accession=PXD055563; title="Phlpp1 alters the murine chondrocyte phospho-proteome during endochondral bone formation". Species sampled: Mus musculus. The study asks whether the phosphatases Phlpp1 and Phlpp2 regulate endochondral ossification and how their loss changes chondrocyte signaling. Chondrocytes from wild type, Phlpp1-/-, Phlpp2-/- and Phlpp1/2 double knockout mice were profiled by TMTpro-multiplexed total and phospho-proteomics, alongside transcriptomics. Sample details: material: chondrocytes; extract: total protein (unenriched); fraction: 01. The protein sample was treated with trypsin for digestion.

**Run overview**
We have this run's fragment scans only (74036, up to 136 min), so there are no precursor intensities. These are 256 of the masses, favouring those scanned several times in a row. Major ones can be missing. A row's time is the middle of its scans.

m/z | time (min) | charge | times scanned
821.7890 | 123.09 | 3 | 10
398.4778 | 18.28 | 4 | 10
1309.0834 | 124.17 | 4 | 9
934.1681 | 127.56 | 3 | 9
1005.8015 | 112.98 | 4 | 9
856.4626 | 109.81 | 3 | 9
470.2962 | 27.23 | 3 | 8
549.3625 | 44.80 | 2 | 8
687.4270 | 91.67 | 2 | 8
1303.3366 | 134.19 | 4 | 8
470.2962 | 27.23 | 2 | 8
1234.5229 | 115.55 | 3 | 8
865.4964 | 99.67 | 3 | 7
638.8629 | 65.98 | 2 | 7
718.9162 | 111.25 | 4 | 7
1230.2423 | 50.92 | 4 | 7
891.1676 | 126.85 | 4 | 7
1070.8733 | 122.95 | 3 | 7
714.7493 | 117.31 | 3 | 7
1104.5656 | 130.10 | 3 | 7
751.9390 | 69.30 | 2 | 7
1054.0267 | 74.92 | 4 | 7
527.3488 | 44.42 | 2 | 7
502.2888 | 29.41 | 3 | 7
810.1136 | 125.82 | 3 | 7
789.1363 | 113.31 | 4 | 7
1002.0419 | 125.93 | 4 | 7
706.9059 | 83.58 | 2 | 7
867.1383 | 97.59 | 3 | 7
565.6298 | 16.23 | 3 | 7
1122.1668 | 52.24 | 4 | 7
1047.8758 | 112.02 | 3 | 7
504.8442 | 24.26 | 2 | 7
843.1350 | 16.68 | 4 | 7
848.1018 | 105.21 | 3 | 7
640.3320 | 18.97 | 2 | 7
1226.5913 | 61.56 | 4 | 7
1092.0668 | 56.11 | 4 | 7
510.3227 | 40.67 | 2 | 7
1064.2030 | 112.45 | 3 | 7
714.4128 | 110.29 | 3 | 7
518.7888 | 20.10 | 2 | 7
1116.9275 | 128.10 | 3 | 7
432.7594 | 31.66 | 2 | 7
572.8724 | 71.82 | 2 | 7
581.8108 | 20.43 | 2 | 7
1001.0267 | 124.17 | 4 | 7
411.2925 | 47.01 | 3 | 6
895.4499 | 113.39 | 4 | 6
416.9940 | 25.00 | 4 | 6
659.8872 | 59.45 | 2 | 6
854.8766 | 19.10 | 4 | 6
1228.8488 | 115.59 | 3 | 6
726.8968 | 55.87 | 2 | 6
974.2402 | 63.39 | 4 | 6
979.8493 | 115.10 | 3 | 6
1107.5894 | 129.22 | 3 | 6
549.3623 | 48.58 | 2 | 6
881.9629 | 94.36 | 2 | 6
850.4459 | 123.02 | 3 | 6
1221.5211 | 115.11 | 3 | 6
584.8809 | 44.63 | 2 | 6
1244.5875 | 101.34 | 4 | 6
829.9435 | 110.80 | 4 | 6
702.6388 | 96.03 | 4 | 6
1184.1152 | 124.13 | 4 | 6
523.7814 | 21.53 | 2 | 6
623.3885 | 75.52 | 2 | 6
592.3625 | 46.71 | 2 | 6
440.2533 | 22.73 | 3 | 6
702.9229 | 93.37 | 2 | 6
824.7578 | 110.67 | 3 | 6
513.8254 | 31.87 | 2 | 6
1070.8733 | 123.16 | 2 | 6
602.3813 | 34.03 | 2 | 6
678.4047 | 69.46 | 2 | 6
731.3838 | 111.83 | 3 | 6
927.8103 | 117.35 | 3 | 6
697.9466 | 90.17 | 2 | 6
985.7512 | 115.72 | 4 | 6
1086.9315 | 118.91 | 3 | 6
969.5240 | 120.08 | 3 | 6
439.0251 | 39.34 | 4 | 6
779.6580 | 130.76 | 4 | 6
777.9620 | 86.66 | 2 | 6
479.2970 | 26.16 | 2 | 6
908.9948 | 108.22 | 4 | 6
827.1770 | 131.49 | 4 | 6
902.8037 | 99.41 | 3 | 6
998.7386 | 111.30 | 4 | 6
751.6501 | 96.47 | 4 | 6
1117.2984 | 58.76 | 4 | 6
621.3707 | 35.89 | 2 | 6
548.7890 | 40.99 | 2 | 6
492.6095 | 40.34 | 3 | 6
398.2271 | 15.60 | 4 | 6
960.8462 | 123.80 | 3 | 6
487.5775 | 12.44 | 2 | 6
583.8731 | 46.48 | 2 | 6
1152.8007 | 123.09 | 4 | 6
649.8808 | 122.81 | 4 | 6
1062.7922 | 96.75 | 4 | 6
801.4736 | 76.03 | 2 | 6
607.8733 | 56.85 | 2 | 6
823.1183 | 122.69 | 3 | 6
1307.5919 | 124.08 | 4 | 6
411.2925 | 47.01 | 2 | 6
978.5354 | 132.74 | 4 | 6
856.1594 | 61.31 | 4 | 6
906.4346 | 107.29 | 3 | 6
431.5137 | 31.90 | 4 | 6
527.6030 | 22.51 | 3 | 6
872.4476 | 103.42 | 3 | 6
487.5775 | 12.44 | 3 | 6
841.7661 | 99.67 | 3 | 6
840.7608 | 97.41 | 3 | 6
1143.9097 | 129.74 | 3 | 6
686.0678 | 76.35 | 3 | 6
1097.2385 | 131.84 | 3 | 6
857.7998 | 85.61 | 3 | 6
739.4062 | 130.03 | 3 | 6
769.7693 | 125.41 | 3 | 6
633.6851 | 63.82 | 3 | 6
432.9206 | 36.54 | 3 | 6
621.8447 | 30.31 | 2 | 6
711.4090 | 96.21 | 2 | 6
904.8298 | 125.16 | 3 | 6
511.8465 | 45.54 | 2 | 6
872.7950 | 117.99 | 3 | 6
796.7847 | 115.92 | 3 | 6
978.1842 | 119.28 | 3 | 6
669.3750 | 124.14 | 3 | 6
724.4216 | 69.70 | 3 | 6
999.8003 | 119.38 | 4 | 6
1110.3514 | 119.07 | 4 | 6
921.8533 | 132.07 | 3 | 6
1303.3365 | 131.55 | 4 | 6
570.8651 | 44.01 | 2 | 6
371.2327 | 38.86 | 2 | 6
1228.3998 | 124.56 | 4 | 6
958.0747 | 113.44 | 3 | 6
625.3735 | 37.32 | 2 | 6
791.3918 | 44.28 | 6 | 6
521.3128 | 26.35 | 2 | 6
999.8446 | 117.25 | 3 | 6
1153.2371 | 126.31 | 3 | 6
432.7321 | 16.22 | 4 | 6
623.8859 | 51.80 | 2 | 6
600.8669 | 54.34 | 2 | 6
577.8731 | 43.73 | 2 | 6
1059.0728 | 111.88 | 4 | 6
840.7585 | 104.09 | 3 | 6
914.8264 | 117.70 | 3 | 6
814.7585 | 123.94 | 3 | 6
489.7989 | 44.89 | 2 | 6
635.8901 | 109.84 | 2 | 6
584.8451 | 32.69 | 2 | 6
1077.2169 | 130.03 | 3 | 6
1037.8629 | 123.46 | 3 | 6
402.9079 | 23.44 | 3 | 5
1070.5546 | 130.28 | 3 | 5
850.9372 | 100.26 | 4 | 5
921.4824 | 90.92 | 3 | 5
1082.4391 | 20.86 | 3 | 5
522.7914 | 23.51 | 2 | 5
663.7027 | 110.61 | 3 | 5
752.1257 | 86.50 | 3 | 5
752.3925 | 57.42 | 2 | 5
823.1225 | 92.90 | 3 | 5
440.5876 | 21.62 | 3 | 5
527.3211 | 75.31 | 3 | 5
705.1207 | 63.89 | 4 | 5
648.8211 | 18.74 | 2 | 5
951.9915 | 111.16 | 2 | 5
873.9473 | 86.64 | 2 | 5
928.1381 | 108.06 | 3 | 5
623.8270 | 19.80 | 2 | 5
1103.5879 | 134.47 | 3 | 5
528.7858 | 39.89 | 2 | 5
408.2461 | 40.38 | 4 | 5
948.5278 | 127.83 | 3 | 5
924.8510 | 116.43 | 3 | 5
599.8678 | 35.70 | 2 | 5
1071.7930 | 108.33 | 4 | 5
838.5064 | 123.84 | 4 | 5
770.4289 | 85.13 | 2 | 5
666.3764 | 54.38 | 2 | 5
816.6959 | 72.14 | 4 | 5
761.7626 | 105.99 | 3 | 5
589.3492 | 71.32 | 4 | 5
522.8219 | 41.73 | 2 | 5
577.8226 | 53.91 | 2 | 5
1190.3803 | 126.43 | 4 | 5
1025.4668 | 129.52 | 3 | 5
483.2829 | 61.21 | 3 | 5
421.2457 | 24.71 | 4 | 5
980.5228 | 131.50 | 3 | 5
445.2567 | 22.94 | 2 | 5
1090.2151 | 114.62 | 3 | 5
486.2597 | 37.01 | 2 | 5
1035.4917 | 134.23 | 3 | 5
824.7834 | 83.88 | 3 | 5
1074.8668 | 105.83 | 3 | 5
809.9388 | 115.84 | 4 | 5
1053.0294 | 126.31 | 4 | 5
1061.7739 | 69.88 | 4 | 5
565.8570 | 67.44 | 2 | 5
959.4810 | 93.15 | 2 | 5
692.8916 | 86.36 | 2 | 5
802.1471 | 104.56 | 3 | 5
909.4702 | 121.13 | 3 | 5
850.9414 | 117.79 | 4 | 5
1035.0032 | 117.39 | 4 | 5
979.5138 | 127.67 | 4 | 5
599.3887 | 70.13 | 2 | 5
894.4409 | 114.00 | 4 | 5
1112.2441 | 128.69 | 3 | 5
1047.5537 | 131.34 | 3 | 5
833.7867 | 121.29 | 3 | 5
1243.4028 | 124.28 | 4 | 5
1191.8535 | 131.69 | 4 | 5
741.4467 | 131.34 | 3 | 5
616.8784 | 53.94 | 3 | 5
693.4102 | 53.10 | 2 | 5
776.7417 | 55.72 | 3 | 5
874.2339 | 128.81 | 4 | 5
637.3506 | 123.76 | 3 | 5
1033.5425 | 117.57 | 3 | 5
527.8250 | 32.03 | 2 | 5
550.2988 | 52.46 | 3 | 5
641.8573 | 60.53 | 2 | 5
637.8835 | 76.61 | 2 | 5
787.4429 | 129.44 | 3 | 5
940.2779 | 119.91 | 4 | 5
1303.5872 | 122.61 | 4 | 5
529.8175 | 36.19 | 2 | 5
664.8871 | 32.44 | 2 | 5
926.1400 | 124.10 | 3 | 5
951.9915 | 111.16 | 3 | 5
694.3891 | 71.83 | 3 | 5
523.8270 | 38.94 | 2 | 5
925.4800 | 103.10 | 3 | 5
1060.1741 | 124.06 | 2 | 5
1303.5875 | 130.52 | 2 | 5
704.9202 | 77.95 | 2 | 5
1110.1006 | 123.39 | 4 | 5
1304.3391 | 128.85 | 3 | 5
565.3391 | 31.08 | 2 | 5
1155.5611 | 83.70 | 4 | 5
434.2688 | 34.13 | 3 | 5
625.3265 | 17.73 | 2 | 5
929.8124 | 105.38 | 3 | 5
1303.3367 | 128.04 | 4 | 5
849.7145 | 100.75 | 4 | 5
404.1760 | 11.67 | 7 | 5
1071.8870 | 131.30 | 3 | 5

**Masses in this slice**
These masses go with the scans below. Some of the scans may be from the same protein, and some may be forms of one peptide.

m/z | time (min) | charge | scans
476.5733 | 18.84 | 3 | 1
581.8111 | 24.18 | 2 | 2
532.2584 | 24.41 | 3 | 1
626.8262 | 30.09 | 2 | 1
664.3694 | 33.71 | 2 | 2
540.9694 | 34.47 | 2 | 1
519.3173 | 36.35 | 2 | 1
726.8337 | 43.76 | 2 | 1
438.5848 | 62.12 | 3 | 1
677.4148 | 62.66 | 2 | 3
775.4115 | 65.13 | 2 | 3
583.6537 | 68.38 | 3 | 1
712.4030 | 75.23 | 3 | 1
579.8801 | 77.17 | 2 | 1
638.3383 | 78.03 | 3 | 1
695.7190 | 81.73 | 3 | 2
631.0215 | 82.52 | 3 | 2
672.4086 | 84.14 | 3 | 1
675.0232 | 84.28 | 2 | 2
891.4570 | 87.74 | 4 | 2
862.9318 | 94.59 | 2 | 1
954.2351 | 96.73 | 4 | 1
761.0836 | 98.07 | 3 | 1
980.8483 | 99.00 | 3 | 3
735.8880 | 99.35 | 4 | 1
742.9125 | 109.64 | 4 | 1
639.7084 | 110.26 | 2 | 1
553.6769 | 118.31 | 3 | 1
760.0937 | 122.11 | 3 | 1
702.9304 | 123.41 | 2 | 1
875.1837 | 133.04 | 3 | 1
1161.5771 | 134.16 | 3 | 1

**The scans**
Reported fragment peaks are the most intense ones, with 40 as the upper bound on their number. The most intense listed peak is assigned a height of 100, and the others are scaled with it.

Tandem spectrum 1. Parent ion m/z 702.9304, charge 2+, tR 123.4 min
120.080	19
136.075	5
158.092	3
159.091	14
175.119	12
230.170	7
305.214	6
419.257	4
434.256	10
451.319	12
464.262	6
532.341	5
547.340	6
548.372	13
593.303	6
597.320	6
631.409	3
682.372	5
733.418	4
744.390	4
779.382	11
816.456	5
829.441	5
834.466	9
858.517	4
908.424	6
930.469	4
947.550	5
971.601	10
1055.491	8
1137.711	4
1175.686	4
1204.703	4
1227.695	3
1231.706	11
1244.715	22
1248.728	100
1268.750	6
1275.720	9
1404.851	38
Candidate peptides: {"[TMTpro]-ELWTILLGR": "very high"}
Annotation: {"158.092": "y1-NH3", "159.091": "imm. W", "175.119": "y1", "305.214": "intact tag", "434.256": "b1", "547.340": "b2", "733.418": "b3", "816.456": "b4-H2O", "834.466": "b4", "858.517": "y7", "947.550": "b5", "971.601": "y8", "1404.851": "parent"}

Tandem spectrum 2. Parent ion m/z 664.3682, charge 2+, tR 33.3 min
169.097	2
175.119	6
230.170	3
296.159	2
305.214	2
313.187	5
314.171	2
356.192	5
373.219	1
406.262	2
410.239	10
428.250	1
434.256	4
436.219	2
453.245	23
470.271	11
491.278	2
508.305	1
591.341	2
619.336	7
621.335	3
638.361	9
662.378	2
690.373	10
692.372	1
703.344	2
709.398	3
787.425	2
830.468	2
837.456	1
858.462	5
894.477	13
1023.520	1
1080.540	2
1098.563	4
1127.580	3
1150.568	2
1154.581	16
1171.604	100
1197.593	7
Candidate peptides: {"[TMTpro]-EGQAPAPPTR": "very high"}
Annotation: {"175.119": "y1", "296.159": "int(PPT)", "305.214": "intact tag", "356.192": "y3-NH3", "373.219": "y3", "406.262": "a1", "434.256": "b1", "453.245": "y4-NH3", "470.271": "y4", "491.278": "b2", "591.341": "a3", "619.336": "b3", "621.335": "y6-NH3", "638.361": "y6", "662.378": "a4", "690.373": "b4", "692.372": "y7-NH3", "709.398": "y7", "787.425": "b5", "830.468": "a6", "837.456": "y8", "858.462": "b6", "894.477": "y9"}

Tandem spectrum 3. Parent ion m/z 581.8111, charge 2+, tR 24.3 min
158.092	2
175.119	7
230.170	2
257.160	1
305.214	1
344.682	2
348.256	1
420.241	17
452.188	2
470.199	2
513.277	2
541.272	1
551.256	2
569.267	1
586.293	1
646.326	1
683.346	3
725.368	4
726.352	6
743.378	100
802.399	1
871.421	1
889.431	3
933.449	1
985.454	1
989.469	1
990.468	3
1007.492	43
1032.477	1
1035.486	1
Candidate peptides: {"[TMTpro]-DPGGGGGSVR": "very high"}
Annotation: {"158.092": "y1-NH3", "175.119": "y1", "257.160": "y2-NH3", "305.214": "intact tag", "420.241": "b1", "646.326": "y8", "725.368": "y9-H2O", "726.352": "y9-NH3", "743.378": "y9", "802.399": "b7", "871.421": "b8-H2O", "889.431": "b8"}

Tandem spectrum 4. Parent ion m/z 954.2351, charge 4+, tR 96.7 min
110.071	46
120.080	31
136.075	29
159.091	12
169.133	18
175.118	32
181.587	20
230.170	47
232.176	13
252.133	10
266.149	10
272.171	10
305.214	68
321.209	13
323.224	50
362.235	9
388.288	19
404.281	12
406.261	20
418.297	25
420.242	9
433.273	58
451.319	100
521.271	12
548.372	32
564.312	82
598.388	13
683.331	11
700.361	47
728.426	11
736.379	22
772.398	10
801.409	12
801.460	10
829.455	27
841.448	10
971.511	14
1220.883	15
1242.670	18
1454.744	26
Candidate peptides: {"[TMTpro]-GAMPPAPVPPGTPAPPGPATM[Oxidation]M[Oxidation]PDGTLGLTPPTTER": "high"}
Annotation: {"175.118": "y1", "252.133": "int(PPG)", "266.149": "int(PPA)", "305.214": "intact tag", "362.235": "b1", "433.273": "b2", "521.271": "int(PPGTPA)", "564.312": "b3", "683.331": "y6-NH3", "700.361": "y6", "801.409": "y7", "801.460": "a6", "829.455": "b6", "971.511": "y9", "1242.670": "y12", "1454.744": "y14"}

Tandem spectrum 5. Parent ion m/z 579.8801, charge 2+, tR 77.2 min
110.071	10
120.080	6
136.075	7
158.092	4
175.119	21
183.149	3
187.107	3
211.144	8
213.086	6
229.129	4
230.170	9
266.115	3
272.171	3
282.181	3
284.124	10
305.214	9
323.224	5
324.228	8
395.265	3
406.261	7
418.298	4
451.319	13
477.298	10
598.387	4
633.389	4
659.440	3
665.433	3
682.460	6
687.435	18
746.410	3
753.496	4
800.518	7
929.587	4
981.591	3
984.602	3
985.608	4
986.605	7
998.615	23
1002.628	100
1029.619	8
Candidate peptides: {"[TMTpro]-TAPLILAR": "very high"}
Annotation: {"158.092": "y1-NH3", "175.119": "y1", "229.129": "y2-NH3", "282.181": "int(APL)", "305.214": "intact tag", "324.228": "int(PLI)", "395.265": "int(APLI)", "406.261": "b1", "477.298": "b2", "659.440": "a4", "665.433": "y6-NH3", "682.460": "y6", "687.435": "b4", "753.496": "y7", "800.518": "b5"}

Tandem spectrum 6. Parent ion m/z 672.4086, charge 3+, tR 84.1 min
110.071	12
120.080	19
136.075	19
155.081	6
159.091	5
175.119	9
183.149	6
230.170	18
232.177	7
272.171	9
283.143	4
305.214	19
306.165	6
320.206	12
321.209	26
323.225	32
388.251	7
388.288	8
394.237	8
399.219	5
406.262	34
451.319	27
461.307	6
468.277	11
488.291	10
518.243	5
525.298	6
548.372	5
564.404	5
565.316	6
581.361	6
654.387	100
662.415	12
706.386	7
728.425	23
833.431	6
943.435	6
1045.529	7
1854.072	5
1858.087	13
Candidate peptides: {"[TMTpro]-NLDADIWK[TMTpro]K[TMTpro]": "high"}
Annotation: {"159.091": "imm. W", "305.214": "intact tag", "451.319": "y1", "833.431": "b5"}

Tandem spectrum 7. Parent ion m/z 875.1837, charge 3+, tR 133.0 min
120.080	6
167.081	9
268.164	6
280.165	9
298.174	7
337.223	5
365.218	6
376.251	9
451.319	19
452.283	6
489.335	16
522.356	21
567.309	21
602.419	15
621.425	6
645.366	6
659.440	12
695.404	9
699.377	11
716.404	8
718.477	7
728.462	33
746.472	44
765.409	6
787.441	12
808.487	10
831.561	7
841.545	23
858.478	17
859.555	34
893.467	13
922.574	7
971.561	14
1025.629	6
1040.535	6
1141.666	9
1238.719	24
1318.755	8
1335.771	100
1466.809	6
Candidate peptides: {"[TMTpro]-ALLGSIPSLMPPGLLAAAVSGLGGR via the M+1 peak": "very high"}
Annotation: {"268.164": "int(PGL)", "280.165": "int(SIP-H2O)", "298.174": "int(SIP)", "365.218": "int(PPGL)", "376.251": "b1", "452.283": "int(PGLLA)", "489.335": "b2", "602.419": "b3", "645.366": "y7", "659.440": "b4", "699.377": "y8-NH3", "716.404": "y8", "718.477": "a5", "728.462": "b5-H2O", "746.472": "b5", "787.441": "y9", "831.561": "a6", "841.545": "b6-H2O", "858.478": "y10", "859.555": "b6", "971.561": "y11", "1025.629": "b8-H2O", "1141.666": "y13", "1238.719": "y14", "1318.755": "y15-NH3", "1335.771": "y15", "1466.809": "y16"}

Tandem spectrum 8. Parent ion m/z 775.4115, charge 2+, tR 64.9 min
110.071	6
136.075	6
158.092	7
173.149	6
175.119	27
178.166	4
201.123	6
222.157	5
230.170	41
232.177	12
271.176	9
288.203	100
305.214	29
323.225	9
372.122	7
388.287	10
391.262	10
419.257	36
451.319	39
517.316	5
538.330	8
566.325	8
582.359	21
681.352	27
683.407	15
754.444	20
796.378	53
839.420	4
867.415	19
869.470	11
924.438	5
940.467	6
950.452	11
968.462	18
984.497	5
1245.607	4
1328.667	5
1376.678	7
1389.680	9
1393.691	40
Candidate peptides: {"[TMTpro]-NFDDATMK[TMTpro]": "very high"}
Annotation: {"305.214": "intact tag", "391.262": "a1", "419.257": "b1", "451.319": "y1", "538.330": "a2", "566.325": "b2", "582.359": "y2", "681.352": "b3", "683.407": "y3", "754.444": "y4", "796.378": "b4", "839.420": "a5", "867.415": "b5", "869.470": "y5", "940.467": "a6", "950.452": "b6-H2O", "968.462": "b6", "984.497": "y6"}

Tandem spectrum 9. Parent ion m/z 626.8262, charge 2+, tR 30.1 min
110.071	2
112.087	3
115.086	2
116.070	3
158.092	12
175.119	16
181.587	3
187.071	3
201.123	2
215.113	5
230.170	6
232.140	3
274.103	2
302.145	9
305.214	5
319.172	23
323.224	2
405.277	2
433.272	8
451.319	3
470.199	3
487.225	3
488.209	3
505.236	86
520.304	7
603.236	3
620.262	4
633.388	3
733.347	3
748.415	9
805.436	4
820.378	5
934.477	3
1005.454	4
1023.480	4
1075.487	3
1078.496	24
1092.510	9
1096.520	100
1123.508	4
Candidate peptides: {"[TMTpro]-QSLDGESGR": "very high"}
Annotation: {"112.087": "imm. R-NH3", "158.092": "y1-NH3", "175.119": "y1", "187.071": "int(GE)", "201.123": "int(SL)", "215.113": "y2-NH3", "232.140": "y2", "274.103": "int(GES)", "302.145": "y3-NH3", "305.214": "intact tag", "319.172": "y3", "405.277": "a1", "433.272": "b1", "487.225": "y5-H2O", "488.209": "y5-NH3", "505.236": "y5", "520.304": "b2", "603.236": "y6-NH3", "620.262": "y6", "633.388": "b3", "733.347": "y7", "748.415": "b4", "805.436": "b5", "820.378": "y8", "934.477": "b6"}

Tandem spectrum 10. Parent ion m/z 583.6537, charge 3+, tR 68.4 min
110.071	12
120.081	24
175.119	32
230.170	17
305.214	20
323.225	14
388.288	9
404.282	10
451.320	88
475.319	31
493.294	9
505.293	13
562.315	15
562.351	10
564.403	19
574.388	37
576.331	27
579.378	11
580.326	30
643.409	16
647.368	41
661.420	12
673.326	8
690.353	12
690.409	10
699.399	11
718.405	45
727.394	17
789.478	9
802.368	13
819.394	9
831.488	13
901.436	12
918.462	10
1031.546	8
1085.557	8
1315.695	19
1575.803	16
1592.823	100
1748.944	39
Candidate peptides: {"[TMTpro]-EAAAALVEEETRR": "very high"}
Annotation: {"175.119": "y1", "305.214": "intact tag", "505.293": "b2", "576.331": "b3", "647.368": "b4", "673.326": "y5-NH3", "690.353": "y5", "690.409": "a5", "718.405": "b5", "802.368": "y6-NH3", "819.394": "y6", "831.488": "b6", "901.436": "y7-NH3", "918.462": "y7", "1031.546": "y8", "1085.557": "y9-NH3", "1315.695": "y12", "1748.944": "parent"}

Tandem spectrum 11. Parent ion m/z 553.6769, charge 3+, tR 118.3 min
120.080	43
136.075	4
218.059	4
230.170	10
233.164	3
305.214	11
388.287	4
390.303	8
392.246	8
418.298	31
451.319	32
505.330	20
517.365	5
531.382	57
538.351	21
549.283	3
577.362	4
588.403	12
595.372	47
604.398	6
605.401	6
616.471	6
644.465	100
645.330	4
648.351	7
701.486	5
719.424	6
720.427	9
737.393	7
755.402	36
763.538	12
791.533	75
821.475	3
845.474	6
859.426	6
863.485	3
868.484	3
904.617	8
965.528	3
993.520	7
Candidate peptides: {"[TMTpro]-LLLFIC[Carbamidomethyl]GSK[TMTpro]": "very high"}
Annotation: {"120.080": "imm. F", "218.059": "int(C[Carbamidomethyl]G)", "305.214": "intact tag", "390.303": "a1", "418.298": "b1", "451.319": "y1", "531.382": "b2", "538.351": "y2", "577.362": "y3-H2O", "595.372": "y3", "616.471": "a3", "644.465": "b3", "737.393": "y4-H2O", "755.402": "y4", "763.538": "a4", "791.533": "b4", "868.484": "y5", "904.617": "b5"}

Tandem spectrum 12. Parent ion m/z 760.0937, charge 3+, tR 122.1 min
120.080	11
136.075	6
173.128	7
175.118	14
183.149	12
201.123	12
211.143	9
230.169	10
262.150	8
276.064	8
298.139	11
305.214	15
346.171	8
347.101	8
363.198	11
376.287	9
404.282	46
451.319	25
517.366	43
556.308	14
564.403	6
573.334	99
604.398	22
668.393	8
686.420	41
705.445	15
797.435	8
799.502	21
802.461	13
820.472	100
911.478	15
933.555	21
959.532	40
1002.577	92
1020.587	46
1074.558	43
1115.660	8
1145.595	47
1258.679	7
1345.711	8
Candidate peptides: {"[TMTpro]-VISTDLSIADC[Carbamidomethyl]LLPITSR": "very high"}
Annotation: {"173.128": "int(IS-CO)", "175.118": "y1", "183.149": "int(LP-CO)", "201.123": "int(IS)", "211.143": "int(LP)", "262.150": "y2", "276.064": "int(DC[Carbamidomethyl])", "305.214": "intact tag", "346.171": "y3-NH3", "347.101": "int(ADC[Carbamidomethyl])", "363.198": "y3", "376.287": "a1", "404.282": "b1", "517.366": "b2", "556.308": "y5-NH3", "573.334": "y5", "604.398": "b3", "686.420": "y6", "705.445": "b4", "799.502": "y7", "802.461": "b5-H2O", "820.472": "b5", "933.555": "b6", "959.532": "y8", "1002.577": "b7-H2O", "1020.587": "b7", "1074.558": "y9", "1115.660": "b8-H2O", "1145.595": "y10", "1258.679": "y11", "1345.711": "y12"}

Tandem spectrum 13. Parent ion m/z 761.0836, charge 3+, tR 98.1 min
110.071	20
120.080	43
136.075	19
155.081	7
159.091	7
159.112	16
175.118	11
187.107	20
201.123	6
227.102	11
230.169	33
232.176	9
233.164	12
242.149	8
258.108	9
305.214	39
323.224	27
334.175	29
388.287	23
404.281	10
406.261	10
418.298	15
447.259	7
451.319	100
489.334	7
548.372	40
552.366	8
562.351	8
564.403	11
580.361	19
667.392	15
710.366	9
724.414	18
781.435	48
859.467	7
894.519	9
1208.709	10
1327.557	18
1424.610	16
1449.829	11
Candidate peptides: {"SVFIAQNVASLQELGGSEK[TMTpro]": "very high"}
Annotation: {"120.080": "imm. F", "159.112": "a2", "187.107": "b2", "201.123": "int(SL)", "242.149": "int(LQ)", "258.108": "int(QE)", "305.214": "intact tag", "334.175": "b3", "447.259": "b4", "451.319": "y1", "562.351": "y2-H2O", "580.361": "y2", "667.392": "y3", "724.414": "y4", "781.435": "y5", "859.467": "b8", "894.519": "y6"}

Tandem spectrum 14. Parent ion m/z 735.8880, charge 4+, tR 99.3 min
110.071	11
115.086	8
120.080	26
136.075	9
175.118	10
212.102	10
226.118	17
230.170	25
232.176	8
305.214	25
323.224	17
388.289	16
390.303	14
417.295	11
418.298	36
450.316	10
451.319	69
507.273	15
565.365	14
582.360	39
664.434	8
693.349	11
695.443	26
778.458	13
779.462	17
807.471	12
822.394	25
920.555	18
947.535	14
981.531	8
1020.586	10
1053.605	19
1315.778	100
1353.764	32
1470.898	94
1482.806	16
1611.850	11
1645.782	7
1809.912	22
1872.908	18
Candidate peptides: {"[TMTpro]-SDWEVK[TMTpro]EEM[Oxidation]DFPQLMK[TMTpro]": "very high"}
Annotation: {"120.080": "imm. F", "305.214": "intact tag", "451.319": "y1", "507.273": "b2", "582.360": "y2", "693.349": "b3", "695.443": "y3", "822.394": "b4", "920.555": "y5", "1353.764": "b6", "1482.806": "b7", "1611.850": "b8", "1809.912": "b10-CH4SO"}

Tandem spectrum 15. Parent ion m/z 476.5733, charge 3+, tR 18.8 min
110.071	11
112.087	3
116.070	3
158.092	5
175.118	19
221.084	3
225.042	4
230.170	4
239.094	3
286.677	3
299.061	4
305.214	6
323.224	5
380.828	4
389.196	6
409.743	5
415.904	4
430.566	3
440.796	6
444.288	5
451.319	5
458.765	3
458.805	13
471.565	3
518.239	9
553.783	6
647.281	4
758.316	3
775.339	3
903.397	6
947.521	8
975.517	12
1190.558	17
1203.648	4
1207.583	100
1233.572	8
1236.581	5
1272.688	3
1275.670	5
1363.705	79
Candidate peptides: {"[TMTpro]-RQQEEMM[Oxidation]R": "moderate", "[TMTpro]-RQQEEM[Oxidation]MR": "very low"}
Annotation (first sequence): {"112.087": "imm. R-NH3", "158.092": "y1-NH3", "175.118": "y1", "286.677": "b2-NH3^2", "305.214": "intact tag", "389.196": "y3-CH4SO", "518.239": "y4-CH4SO", "553.783": "b6^2", "647.281": "y5-CH4SO", "775.339": "y6-CH4SO", "903.397": "y7-CH4SO", "947.521": "a5", "975.517": "b5", "1236.581": "b7-NH3"}

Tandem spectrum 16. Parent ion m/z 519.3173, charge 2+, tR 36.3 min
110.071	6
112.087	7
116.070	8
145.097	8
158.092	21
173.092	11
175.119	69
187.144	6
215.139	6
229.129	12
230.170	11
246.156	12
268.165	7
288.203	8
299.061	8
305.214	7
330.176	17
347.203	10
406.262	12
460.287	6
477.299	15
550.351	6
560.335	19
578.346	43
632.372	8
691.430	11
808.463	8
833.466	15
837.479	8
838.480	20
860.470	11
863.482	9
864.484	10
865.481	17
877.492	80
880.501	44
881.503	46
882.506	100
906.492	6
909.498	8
Candidate peptides: {"[TMTpro]-TATITAR": "very high"}
Annotation: {"112.087": "imm. R-NH3", "158.092": "y1-NH3", "175.119": "y1", "229.129": "y2-NH3", "246.156": "y2", "305.214": "intact tag", "330.176": "y3-NH3", "347.203": "y3", "406.262": "b1", "460.287": "y4", "477.299": "b2", "550.351": "a3", "560.335": "b3-H2O", "578.346": "b3", "632.372": "y6", "691.430": "b4"}

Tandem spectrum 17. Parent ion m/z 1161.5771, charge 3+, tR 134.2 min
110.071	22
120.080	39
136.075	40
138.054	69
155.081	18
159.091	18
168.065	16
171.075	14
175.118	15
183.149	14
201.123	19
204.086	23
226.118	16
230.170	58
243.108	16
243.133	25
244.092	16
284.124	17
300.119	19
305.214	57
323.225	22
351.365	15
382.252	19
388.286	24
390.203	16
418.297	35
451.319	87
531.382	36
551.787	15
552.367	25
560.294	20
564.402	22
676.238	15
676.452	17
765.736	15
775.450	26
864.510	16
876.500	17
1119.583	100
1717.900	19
Candidate peptides: {"[TMTpro]-LIDETQDMLLEMLEDMTTGTESETK[TMTpro] via the M+1 peak": "high"}
Annotation: {"305.214": "intact tag", "418.297": "b1", "451.319": "y1", "531.382": "b2", "552.367": "y2", "775.450": "b4", "876.500": "b5", "1119.583": "b7"}

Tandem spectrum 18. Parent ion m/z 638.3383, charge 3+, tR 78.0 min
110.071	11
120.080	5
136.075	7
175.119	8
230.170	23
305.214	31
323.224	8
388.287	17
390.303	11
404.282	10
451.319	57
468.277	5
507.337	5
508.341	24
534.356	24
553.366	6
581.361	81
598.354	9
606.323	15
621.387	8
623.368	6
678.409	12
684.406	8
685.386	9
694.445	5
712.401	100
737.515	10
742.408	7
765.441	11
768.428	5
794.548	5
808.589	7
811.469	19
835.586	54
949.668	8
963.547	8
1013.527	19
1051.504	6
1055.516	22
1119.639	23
Candidate peptides: {"[TMTpro]-LYMVSDASGSM[Oxidation]K[TMTpro]": "very high"}
Annotation: {"136.075": "imm. Y", "305.214": "intact tag", "390.303": "a1", "451.319": "y1", "534.356": "y2-CH4SO", "553.366": "a2", "581.361": "b2", "598.354": "y2", "621.387": "y3-CH4SO", "678.409": "y4-CH4SO", "684.406": "a3", "685.386": "y3", "712.401": "b3", "742.408": "y4", "765.441": "y5-CH4SO", "811.469": "b4", "1013.527": "b6"}

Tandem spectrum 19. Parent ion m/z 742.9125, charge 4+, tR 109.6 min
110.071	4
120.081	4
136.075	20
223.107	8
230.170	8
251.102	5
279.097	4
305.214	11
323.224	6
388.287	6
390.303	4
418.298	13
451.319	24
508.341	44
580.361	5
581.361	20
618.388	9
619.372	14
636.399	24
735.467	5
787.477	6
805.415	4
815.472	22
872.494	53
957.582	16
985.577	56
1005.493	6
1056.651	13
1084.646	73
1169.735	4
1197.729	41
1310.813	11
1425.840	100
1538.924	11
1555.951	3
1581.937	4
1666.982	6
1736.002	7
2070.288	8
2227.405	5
Candidate peptides: {"[TMTpro]-IYPHGLVLLDLQSYDSDVQGK[TMTpro]": "very high"}
Annotation: {"110.071": "imm. H", "136.075": "imm. Y", "223.107": "int(SY-CO)", "251.102": "int(SY)", "279.097": "int(YD)", "305.214": "intact tag", "390.303": "a1", "418.298": "b1", "451.319": "y1", "508.341": "y2", "581.361": "b2", "618.388": "y3-H2O", "619.372": "y3-NH3", "636.399": "y3", "735.467": "y4", "787.477": "a4", "815.472": "b4", "872.494": "b5", "957.582": "a6", "985.577": "b6", "1056.651": "a7", "1084.646": "b7", "1169.735": "a8", "1197.729": "b8", "1310.813": "b9", "1425.840": "b10", "1538.924": "b11", "1666.982": "b12", "1736.002": "b13-H2O"}

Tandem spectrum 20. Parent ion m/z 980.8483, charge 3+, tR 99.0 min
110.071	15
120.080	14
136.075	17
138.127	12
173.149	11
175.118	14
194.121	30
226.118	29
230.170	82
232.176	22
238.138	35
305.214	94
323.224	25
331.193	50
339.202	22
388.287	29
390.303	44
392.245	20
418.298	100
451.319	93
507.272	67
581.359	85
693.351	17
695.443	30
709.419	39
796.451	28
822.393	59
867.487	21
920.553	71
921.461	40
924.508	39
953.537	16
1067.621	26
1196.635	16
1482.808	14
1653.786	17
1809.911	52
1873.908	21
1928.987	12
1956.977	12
The same neutral mass as scan 14, in a different charge state and at about the same time. Recurring here: scan 14's b2, b3, b4, b7, y1, y3 and y5.
Candidate peptides: {"[TMTpro]-SDWEVK[TMTpro]EEM[Oxidation]DFPQLMK[TMTpro]": "very high"}
Annotation: {"120.080": "imm. F", "305.214": "intact tag", "339.202": "int(PQL)", "392.245": "b1", "451.319": "y1", "507.272": "b2", "693.351": "b3", "695.443": "y3", "822.393": "b4", "920.553": "y5", "921.461": "b5", "1067.621": "y6", "1482.808": "b7", "1809.911": "b10-CH4SO", "1873.908": "b10", "1956.977": "b11-CH4SO"}

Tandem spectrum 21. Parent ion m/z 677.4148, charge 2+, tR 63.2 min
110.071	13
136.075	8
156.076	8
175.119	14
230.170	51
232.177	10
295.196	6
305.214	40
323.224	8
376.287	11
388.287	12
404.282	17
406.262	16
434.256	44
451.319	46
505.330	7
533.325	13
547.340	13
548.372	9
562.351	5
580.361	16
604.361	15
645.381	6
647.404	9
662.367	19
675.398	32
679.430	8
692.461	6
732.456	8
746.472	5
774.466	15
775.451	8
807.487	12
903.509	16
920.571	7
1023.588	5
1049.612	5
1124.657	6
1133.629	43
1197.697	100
Candidate peptides: {"[TMTpro]-ELGAVEK[TMTpro]": "very high"}
Annotation: {"305.214": "intact tag", "406.262": "a1", "434.256": "b1", "451.319": "y1", "547.340": "b2", "562.351": "y2-H2O", "580.361": "y2", "604.361": "b3", "647.404": "a4", "675.398": "b4", "679.430": "y3", "732.456": "y4-H2O", "746.472": "a5", "774.466": "b5", "807.487": "y5", "903.509": "b6", "920.571": "y6"}

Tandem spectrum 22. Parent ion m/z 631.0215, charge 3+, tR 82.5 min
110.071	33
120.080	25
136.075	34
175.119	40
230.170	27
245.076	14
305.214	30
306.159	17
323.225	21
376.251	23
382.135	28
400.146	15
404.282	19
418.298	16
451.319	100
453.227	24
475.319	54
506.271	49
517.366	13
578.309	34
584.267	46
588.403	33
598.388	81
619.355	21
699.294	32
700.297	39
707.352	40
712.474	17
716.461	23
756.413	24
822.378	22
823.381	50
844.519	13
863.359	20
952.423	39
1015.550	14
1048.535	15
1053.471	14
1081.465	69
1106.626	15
Candidate peptides: {"[TMTpro]-AVLQQYQHLPSFR": "very high"}
Annotation: {"110.071": "imm. H", "120.080": "imm. F", "136.075": "imm. Y", "175.119": "y1", "305.214": "intact tag", "376.251": "b1", "475.319": "b2", "506.271": "y4", "588.403": "b3", "619.355": "y5", "716.461": "b4", "756.413": "y6", "844.519": "b5"}

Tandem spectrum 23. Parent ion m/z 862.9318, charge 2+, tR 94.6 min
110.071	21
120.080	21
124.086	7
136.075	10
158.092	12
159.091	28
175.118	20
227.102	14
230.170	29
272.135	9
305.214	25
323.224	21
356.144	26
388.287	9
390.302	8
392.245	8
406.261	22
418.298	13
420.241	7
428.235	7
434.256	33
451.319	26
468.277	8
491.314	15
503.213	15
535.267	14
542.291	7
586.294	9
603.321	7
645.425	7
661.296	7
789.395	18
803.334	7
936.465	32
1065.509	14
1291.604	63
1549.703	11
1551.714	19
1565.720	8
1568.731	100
Candidate peptides: {"[TMTpro]-EPEEFWNSLGGR": "very high"}
Annotation: {"120.080": "imm. F", "158.092": "y1-NH3", "159.091": "imm. W", "175.118": "y1", "272.135": "y3-NH3", "305.214": "intact tag", "356.144": "int(PEE)", "406.261": "a1", "434.256": "b1", "503.213": "int(PEEF)", "586.294": "y6-NH3", "603.321": "y6", "789.395": "b4", "803.334": "int(PEEFWN)", "936.465": "b5", "1065.509": "y9", "1291.604": "y11"}

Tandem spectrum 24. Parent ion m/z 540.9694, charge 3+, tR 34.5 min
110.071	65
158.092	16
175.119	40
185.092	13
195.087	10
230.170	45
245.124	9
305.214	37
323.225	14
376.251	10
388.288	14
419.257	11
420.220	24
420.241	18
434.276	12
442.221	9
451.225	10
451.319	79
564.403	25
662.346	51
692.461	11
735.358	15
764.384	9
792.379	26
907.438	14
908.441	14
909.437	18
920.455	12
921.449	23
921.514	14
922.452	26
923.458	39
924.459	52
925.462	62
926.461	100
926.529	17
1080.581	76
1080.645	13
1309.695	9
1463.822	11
Candidate peptides: {"[TMTpro]-NNSN[Deamidated]GHQLK[TMTpro]": "moderate", "[TMTpro]-N[Deamidated]NSNGHQLK[TMTpro]": "very low", "[TMTpro]-NN[Deamidated]SNGHQLK[TMTpro]": "very low"}
Annotation (first sequence): {"110.071": "imm. H", "305.214": "intact tag", "419.257": "b1", "451.319": "y1", "564.403": "y2", "692.461": "y3", "735.358": "b4", "764.384": "a5", "792.379": "b5"}

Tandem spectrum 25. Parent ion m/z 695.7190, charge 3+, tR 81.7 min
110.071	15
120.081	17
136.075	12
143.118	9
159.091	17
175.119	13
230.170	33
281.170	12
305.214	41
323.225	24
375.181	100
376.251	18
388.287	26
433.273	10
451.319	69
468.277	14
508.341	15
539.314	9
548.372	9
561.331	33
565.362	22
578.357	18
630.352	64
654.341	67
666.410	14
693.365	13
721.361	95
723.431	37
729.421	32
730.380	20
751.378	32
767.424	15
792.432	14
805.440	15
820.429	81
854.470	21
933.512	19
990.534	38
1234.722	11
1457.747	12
Candidate peptides: {"[TMTpro]-AGQC[Carbamidomethyl]VIGLQMGTNK[TMTpro]": "very high"}
Annotation: {"305.214": "intact tag", "376.251": "b1", "433.273": "b2", "451.319": "y1", "561.331": "b3", "565.362": "y2", "666.410": "y3", "693.365": "a4", "721.361": "b4", "723.431": "y4", "792.432": "a5", "820.429": "b5", "854.470": "y5", "933.512": "b6", "990.534": "b7"}

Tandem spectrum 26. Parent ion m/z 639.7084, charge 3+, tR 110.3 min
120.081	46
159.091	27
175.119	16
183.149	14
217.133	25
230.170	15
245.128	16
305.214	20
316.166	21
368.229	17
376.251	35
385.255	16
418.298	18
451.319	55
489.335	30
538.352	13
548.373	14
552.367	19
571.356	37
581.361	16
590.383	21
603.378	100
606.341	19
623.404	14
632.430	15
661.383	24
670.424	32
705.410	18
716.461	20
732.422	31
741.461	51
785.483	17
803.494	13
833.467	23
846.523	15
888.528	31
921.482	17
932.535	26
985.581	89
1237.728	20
Candidate peptides: {"[TMTpro]-ALNISEPFAVSVPLR": "very high"}
Annotation: {"120.081": "imm. F", "175.119": "y1", "217.133": "int(PF-CO)", "245.128": "int(PF)", "305.214": "intact tag", "316.166": "int(PFA)", "368.229": "y3-NH3", "376.251": "b1", "385.255": "y3", "489.335": "b2", "571.356": "y5", "603.378": "b3", "670.424": "y6", "716.461": "b4", "741.461": "y7", "785.483": "b5-H2O", "803.494": "b5", "888.528": "y8", "932.535": "b6", "985.581": "y9"}

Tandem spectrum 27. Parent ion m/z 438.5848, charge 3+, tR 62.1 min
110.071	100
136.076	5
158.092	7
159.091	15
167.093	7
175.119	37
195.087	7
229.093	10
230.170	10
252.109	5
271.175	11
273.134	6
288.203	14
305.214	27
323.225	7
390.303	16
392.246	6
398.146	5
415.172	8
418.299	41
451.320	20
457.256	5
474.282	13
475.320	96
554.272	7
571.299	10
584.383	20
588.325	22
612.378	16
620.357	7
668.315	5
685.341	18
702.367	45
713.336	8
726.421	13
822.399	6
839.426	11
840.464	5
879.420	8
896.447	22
Candidate peptides: {"[TMTpro]-LGHNNWLR": "very high"}
Annotation: {"110.071": "imm. H", "158.092": "y1-NH3", "159.091": "imm. W", "167.093": "int(GH-CO)", "175.119": "y1", "195.087": "int(GH)", "229.093": "int(NN)", "252.109": "int(HN)", "271.175": "y2-NH3", "288.203": "y2", "305.214": "intact tag", "390.303": "a1", "415.172": "int(NNW)", "418.299": "b1", "457.256": "y3-NH3", "474.282": "y3", "475.320": "b2", "571.299": "y4-NH3", "584.383": "a3", "588.325": "y4", "612.378": "b3", "685.341": "y5-NH3", "702.367": "y5", "726.421": "b4", "822.399": "y6-NH3", "839.426": "y6", "840.464": "b5", "879.420": "y7-NH3", "896.447": "y7"}

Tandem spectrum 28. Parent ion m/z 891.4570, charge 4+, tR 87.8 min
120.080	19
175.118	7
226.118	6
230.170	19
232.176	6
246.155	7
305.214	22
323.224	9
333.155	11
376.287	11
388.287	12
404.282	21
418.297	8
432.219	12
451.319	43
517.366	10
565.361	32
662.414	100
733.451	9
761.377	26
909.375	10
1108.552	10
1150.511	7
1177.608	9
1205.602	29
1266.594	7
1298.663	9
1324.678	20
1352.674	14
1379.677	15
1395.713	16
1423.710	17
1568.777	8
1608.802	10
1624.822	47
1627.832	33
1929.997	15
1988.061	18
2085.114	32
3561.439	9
Candidate peptides: {"FGQAATM[Oxidation]EGIGAIGGTPPAFNRPAPGAEFAPNK[TMTpro]": "high"}
Annotation: {"120.080": "imm. F", "226.118": "int(APG)", "305.214": "intact tag", "333.155": "b3", "451.319": "y1", "565.361": "y2", "662.414": "y3", "733.451": "y4", "909.375": "b9", "1150.511": "b12", "1608.802": "b18-CH4SO", "1988.061": "y16", "2085.114": "y17"}

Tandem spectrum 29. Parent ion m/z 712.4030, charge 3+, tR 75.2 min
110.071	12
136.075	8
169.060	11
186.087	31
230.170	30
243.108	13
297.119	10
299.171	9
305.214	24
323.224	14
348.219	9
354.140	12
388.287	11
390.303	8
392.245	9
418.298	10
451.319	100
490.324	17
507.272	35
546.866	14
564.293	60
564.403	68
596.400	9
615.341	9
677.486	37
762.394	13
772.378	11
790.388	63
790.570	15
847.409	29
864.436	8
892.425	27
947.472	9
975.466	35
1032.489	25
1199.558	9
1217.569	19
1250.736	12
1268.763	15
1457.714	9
Candidate peptides: {"[TMTpro]-SDGPEGQGQGQLLIK[TMTpro]": "very high"}
Annotation: {"186.087": "int(GQ)", "243.108": "int(GQG)", "299.171": "int(GQL)", "305.214": "intact tag", "392.245": "b1", "451.319": "y1", "507.272": "b2", "564.293": "b3", "564.403": "y2", "677.486": "y3", "762.394": "a5", "772.378": "b5-H2O", "790.388": "b5", "790.570": "y4", "847.409": "b6", "947.472": "a7", "975.466": "b7", "1032.489": "b8", "1199.558": "b10-H2O", "1217.569": "b10"}

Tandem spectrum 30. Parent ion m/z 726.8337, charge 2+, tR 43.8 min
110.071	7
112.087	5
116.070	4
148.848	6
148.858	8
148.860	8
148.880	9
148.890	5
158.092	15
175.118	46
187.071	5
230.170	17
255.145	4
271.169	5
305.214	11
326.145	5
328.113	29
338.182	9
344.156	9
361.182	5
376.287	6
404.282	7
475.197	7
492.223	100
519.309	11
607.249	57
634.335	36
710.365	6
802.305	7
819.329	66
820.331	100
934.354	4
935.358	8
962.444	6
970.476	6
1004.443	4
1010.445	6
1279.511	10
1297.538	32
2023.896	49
Candidate peptides: {"[TMTpro]-VDDPDDMGER": "very high"}
Annotation: {"112.087": "imm. R-NH3", "158.092": "y1-NH3", "175.118": "y1", "187.071": "int(GE)", "305.214": "intact tag", "328.113": "int(DDP)", "344.156": "y3-NH3", "361.182": "y3", "376.287": "a1", "404.282": "b1", "475.197": "y4-NH3", "492.223": "y4", "519.309": "b2", "607.249": "y5", "634.335": "b3", "802.305": "y7-NH3", "819.329": "y7", "934.354": "y8"}

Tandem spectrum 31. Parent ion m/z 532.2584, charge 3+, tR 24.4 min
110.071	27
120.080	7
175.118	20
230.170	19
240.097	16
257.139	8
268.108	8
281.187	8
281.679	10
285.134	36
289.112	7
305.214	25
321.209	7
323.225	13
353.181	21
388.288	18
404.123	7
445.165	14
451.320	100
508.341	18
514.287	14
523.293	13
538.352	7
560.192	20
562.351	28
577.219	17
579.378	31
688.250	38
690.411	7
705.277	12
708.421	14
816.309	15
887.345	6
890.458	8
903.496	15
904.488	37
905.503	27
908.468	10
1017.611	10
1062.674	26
Candidate peptides: {"FHC[Carbamidomethyl]DQQAEQK[TMTpro]": "very high"}
Annotation: {"110.071": "imm. H", "120.080": "imm. F", "257.139": "a2", "281.679": "y2-NH3^2", "285.134": "b2", "305.214": "intact tag", "404.123": "int(C[Carbamidomethyl]DQ)", "445.165": "b3", "451.320": "y1", "560.192": "b4", "562.351": "y2-NH3", "579.378": "y2", "688.250": "b5", "690.411": "y3-H2O", "708.421": "y3", "816.309": "b6", "887.345": "b7"}

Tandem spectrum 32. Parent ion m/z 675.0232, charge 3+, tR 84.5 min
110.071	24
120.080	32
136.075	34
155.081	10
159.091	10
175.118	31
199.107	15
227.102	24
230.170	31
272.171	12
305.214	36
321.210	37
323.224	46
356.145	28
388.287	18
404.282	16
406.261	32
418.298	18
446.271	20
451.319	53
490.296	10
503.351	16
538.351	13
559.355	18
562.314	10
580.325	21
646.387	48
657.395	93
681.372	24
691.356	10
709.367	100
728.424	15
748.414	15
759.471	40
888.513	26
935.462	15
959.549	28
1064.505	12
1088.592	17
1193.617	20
Candidate peptides: {"[TMTpro]-STSEPEEAELSLSLAR": "very high"}
Annotation: {"175.118": "y1", "305.214": "intact tag", "356.145": "int(EPE)", "446.271": "y4", "559.355": "y5", "562.314": "b3-H2O", "580.325": "b3", "646.387": "y6", "681.372": "a4", "691.356": "b4-H2O", "709.367": "b4", "759.471": "y7", "888.513": "y8", "935.462": "b6", "959.549": "y9", "1064.505": "b7", "1088.592": "y10"}

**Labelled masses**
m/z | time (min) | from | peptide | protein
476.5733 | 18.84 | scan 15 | [TMTpro]-RQQEEMM[Oxidation]R (site uncertain) | Nono
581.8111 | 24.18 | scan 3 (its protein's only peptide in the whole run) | [TMTpro]-DPGGGGGSVR | Irf2bp1 (rests on one peptide)
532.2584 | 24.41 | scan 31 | FHC[Carbamidomethyl]DQQAEQK[TMTpro] | Cracd
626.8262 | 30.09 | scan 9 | [TMTpro]-QSLDGESGR | Cracd
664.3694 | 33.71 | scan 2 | [TMTpro]-EGQAPAPPTR | Scin
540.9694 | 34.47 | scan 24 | [TMTpro]-NNSN[Deamidated]GHQLK[TMTpro] (site uncertain) | Ubr4
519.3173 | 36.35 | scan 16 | [TMTpro]-TATITAR | Ubr4
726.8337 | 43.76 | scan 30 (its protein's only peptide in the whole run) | [TMTpro]-VDDPDDMGER | Mfap3 (rests on one peptide)
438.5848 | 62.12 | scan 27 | [TMTpro]-LGHNNWLR | Ubr4
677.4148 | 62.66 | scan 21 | [TMTpro]-ELGAVEK[TMTpro] | Nup188
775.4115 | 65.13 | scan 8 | [TMTpro]-NFDDATMK[TMTpro] | Cnn2
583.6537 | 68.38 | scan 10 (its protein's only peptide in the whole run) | [TMTpro]-EAAAALVEEETRR | Bcas2 (rests on one peptide)
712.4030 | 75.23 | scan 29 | [TMTpro]-SDGPEGQGQGQLLIK[TMTpro] | Nup188
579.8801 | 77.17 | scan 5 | [TMTpro]-TAPLILAR | Ubr4
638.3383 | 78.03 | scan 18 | [TMTpro]-LYMVSDASGSM[Oxidation]K[TMTpro] | Scin
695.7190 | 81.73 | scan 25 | [TMTpro]-AGQC[Carbamidomethyl]VIGLQMGTNK[TMTpro] | Cnn2
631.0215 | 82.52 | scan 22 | [TMTpro]-AVLQQYQHLPSFR | Vps51
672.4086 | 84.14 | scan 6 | [TMTpro]-NLDADIWK[TMTpro]K[TMTpro] | Ubr4
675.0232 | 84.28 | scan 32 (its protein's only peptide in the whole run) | [TMTpro]-STSEPEEAELSLSLAR | Lysmd2 (rests on one peptide)
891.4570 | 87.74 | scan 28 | FGQAATM[Oxidation]EGIGAIGGTPPAFNRPAPGAEFAPNK[TMTpro] | Nono
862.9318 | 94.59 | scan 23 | [TMTpro]-EPEEFWNSLGGR | Scin
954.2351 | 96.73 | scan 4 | [TMTpro]-GAMPPAPVPPGTPAPPGPATM[Oxidation]M[Oxidation]PDGTLGLTPPTTER | Nono
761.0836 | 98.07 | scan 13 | SVFIAQNVASLQELGGSEK[TMTpro] | Ubr4
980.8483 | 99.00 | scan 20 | [TMTpro]-SDWEVK[TMTpro]EEM[Oxidation]DFPQLMK[TMTpro] | Eif3d
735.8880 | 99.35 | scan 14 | [TMTpro]-SDWEVK[TMTpro]EEM[Oxidation]DFPQLMK[TMTpro] | Eif3d
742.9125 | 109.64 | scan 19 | [TMTpro]-IYPHGLVLLDLQSYDSDVQGK[TMTpro] | Sms
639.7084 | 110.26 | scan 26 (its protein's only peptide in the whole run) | [TMTpro]-ALNISEPFAVSVPLR | Arhgap31 (rests on one peptide)
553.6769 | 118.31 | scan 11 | [TMTpro]-LLLFIC[Carbamidomethyl]GSK[TMTpro] | Ubr4
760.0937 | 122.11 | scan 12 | [TMTpro]-VISTDLSIADC[Carbamidomethyl]LLPITSR | Nup188
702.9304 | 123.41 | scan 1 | [TMTpro]-ELWTILLGR | Nup188
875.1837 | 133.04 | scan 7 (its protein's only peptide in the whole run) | [TMTpro]-ALLGSIPSLMPPGLLAAAVSGLGGR via the M+1 peak | Irf2bp1 (rests on one peptide)
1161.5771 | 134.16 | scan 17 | [TMTpro]-LIDETQDMLLEMLEDMTTGTESETK[TMTpro] via the M+1 peak | Ubr4

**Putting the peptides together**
- Scans 1, 12, 21 and 29: 4 peptides of Nucleoporin NUP188 (Nup188, Q6ZQH8). These scans cover residues 15-23, 575-592, 798-812 and 1173-1179 of its 1759 residues.
- Scans 2, 18 and 23: 3 peptides of Scinderin (Scin, Q60604). These scans cover residues 251-262, 502-511 and 585-596 of its 715 residues.
- Scans 3 and 7: 2 peptides of Interferon regulatory factor 2-binding protein 1 (Irf2bp1, Q8R3Y8). These scans cover residues 153-177 and 439-448 of its 584 residues.
- Scans 4, 15 and 28: 3 peptides of Non-POU domain-containing octamer-binding protein (Nono, Q99K48). These scans cover residues 359-366 and 401-469 of its 473 residues.
- Scans 5, 6, 11, 13, 16, 17, 24 and 27: 8 peptides of E3 ubiquitin-protein ligase UBR4 (Ubr4, A2AN08). These scans cover residues 237-255, 850-857, 2272-2278, 3210-3218, 4120-4127, 4280-4304, 4668-4676 and 4701-4709 of its 5180 residues.
- Scans 8 and 25: 2 peptides of Calponin-2 (Cnn2, Q08093). These scans cover residues 153-174 of its 305 residues.
- Scans 9 and 31: 2 peptides of Capping protein-inhibiting regulator of actin dynamics (Cracd, Q5PR69). These scans cover residues 809-817 and 919-928 of its 1291 residues.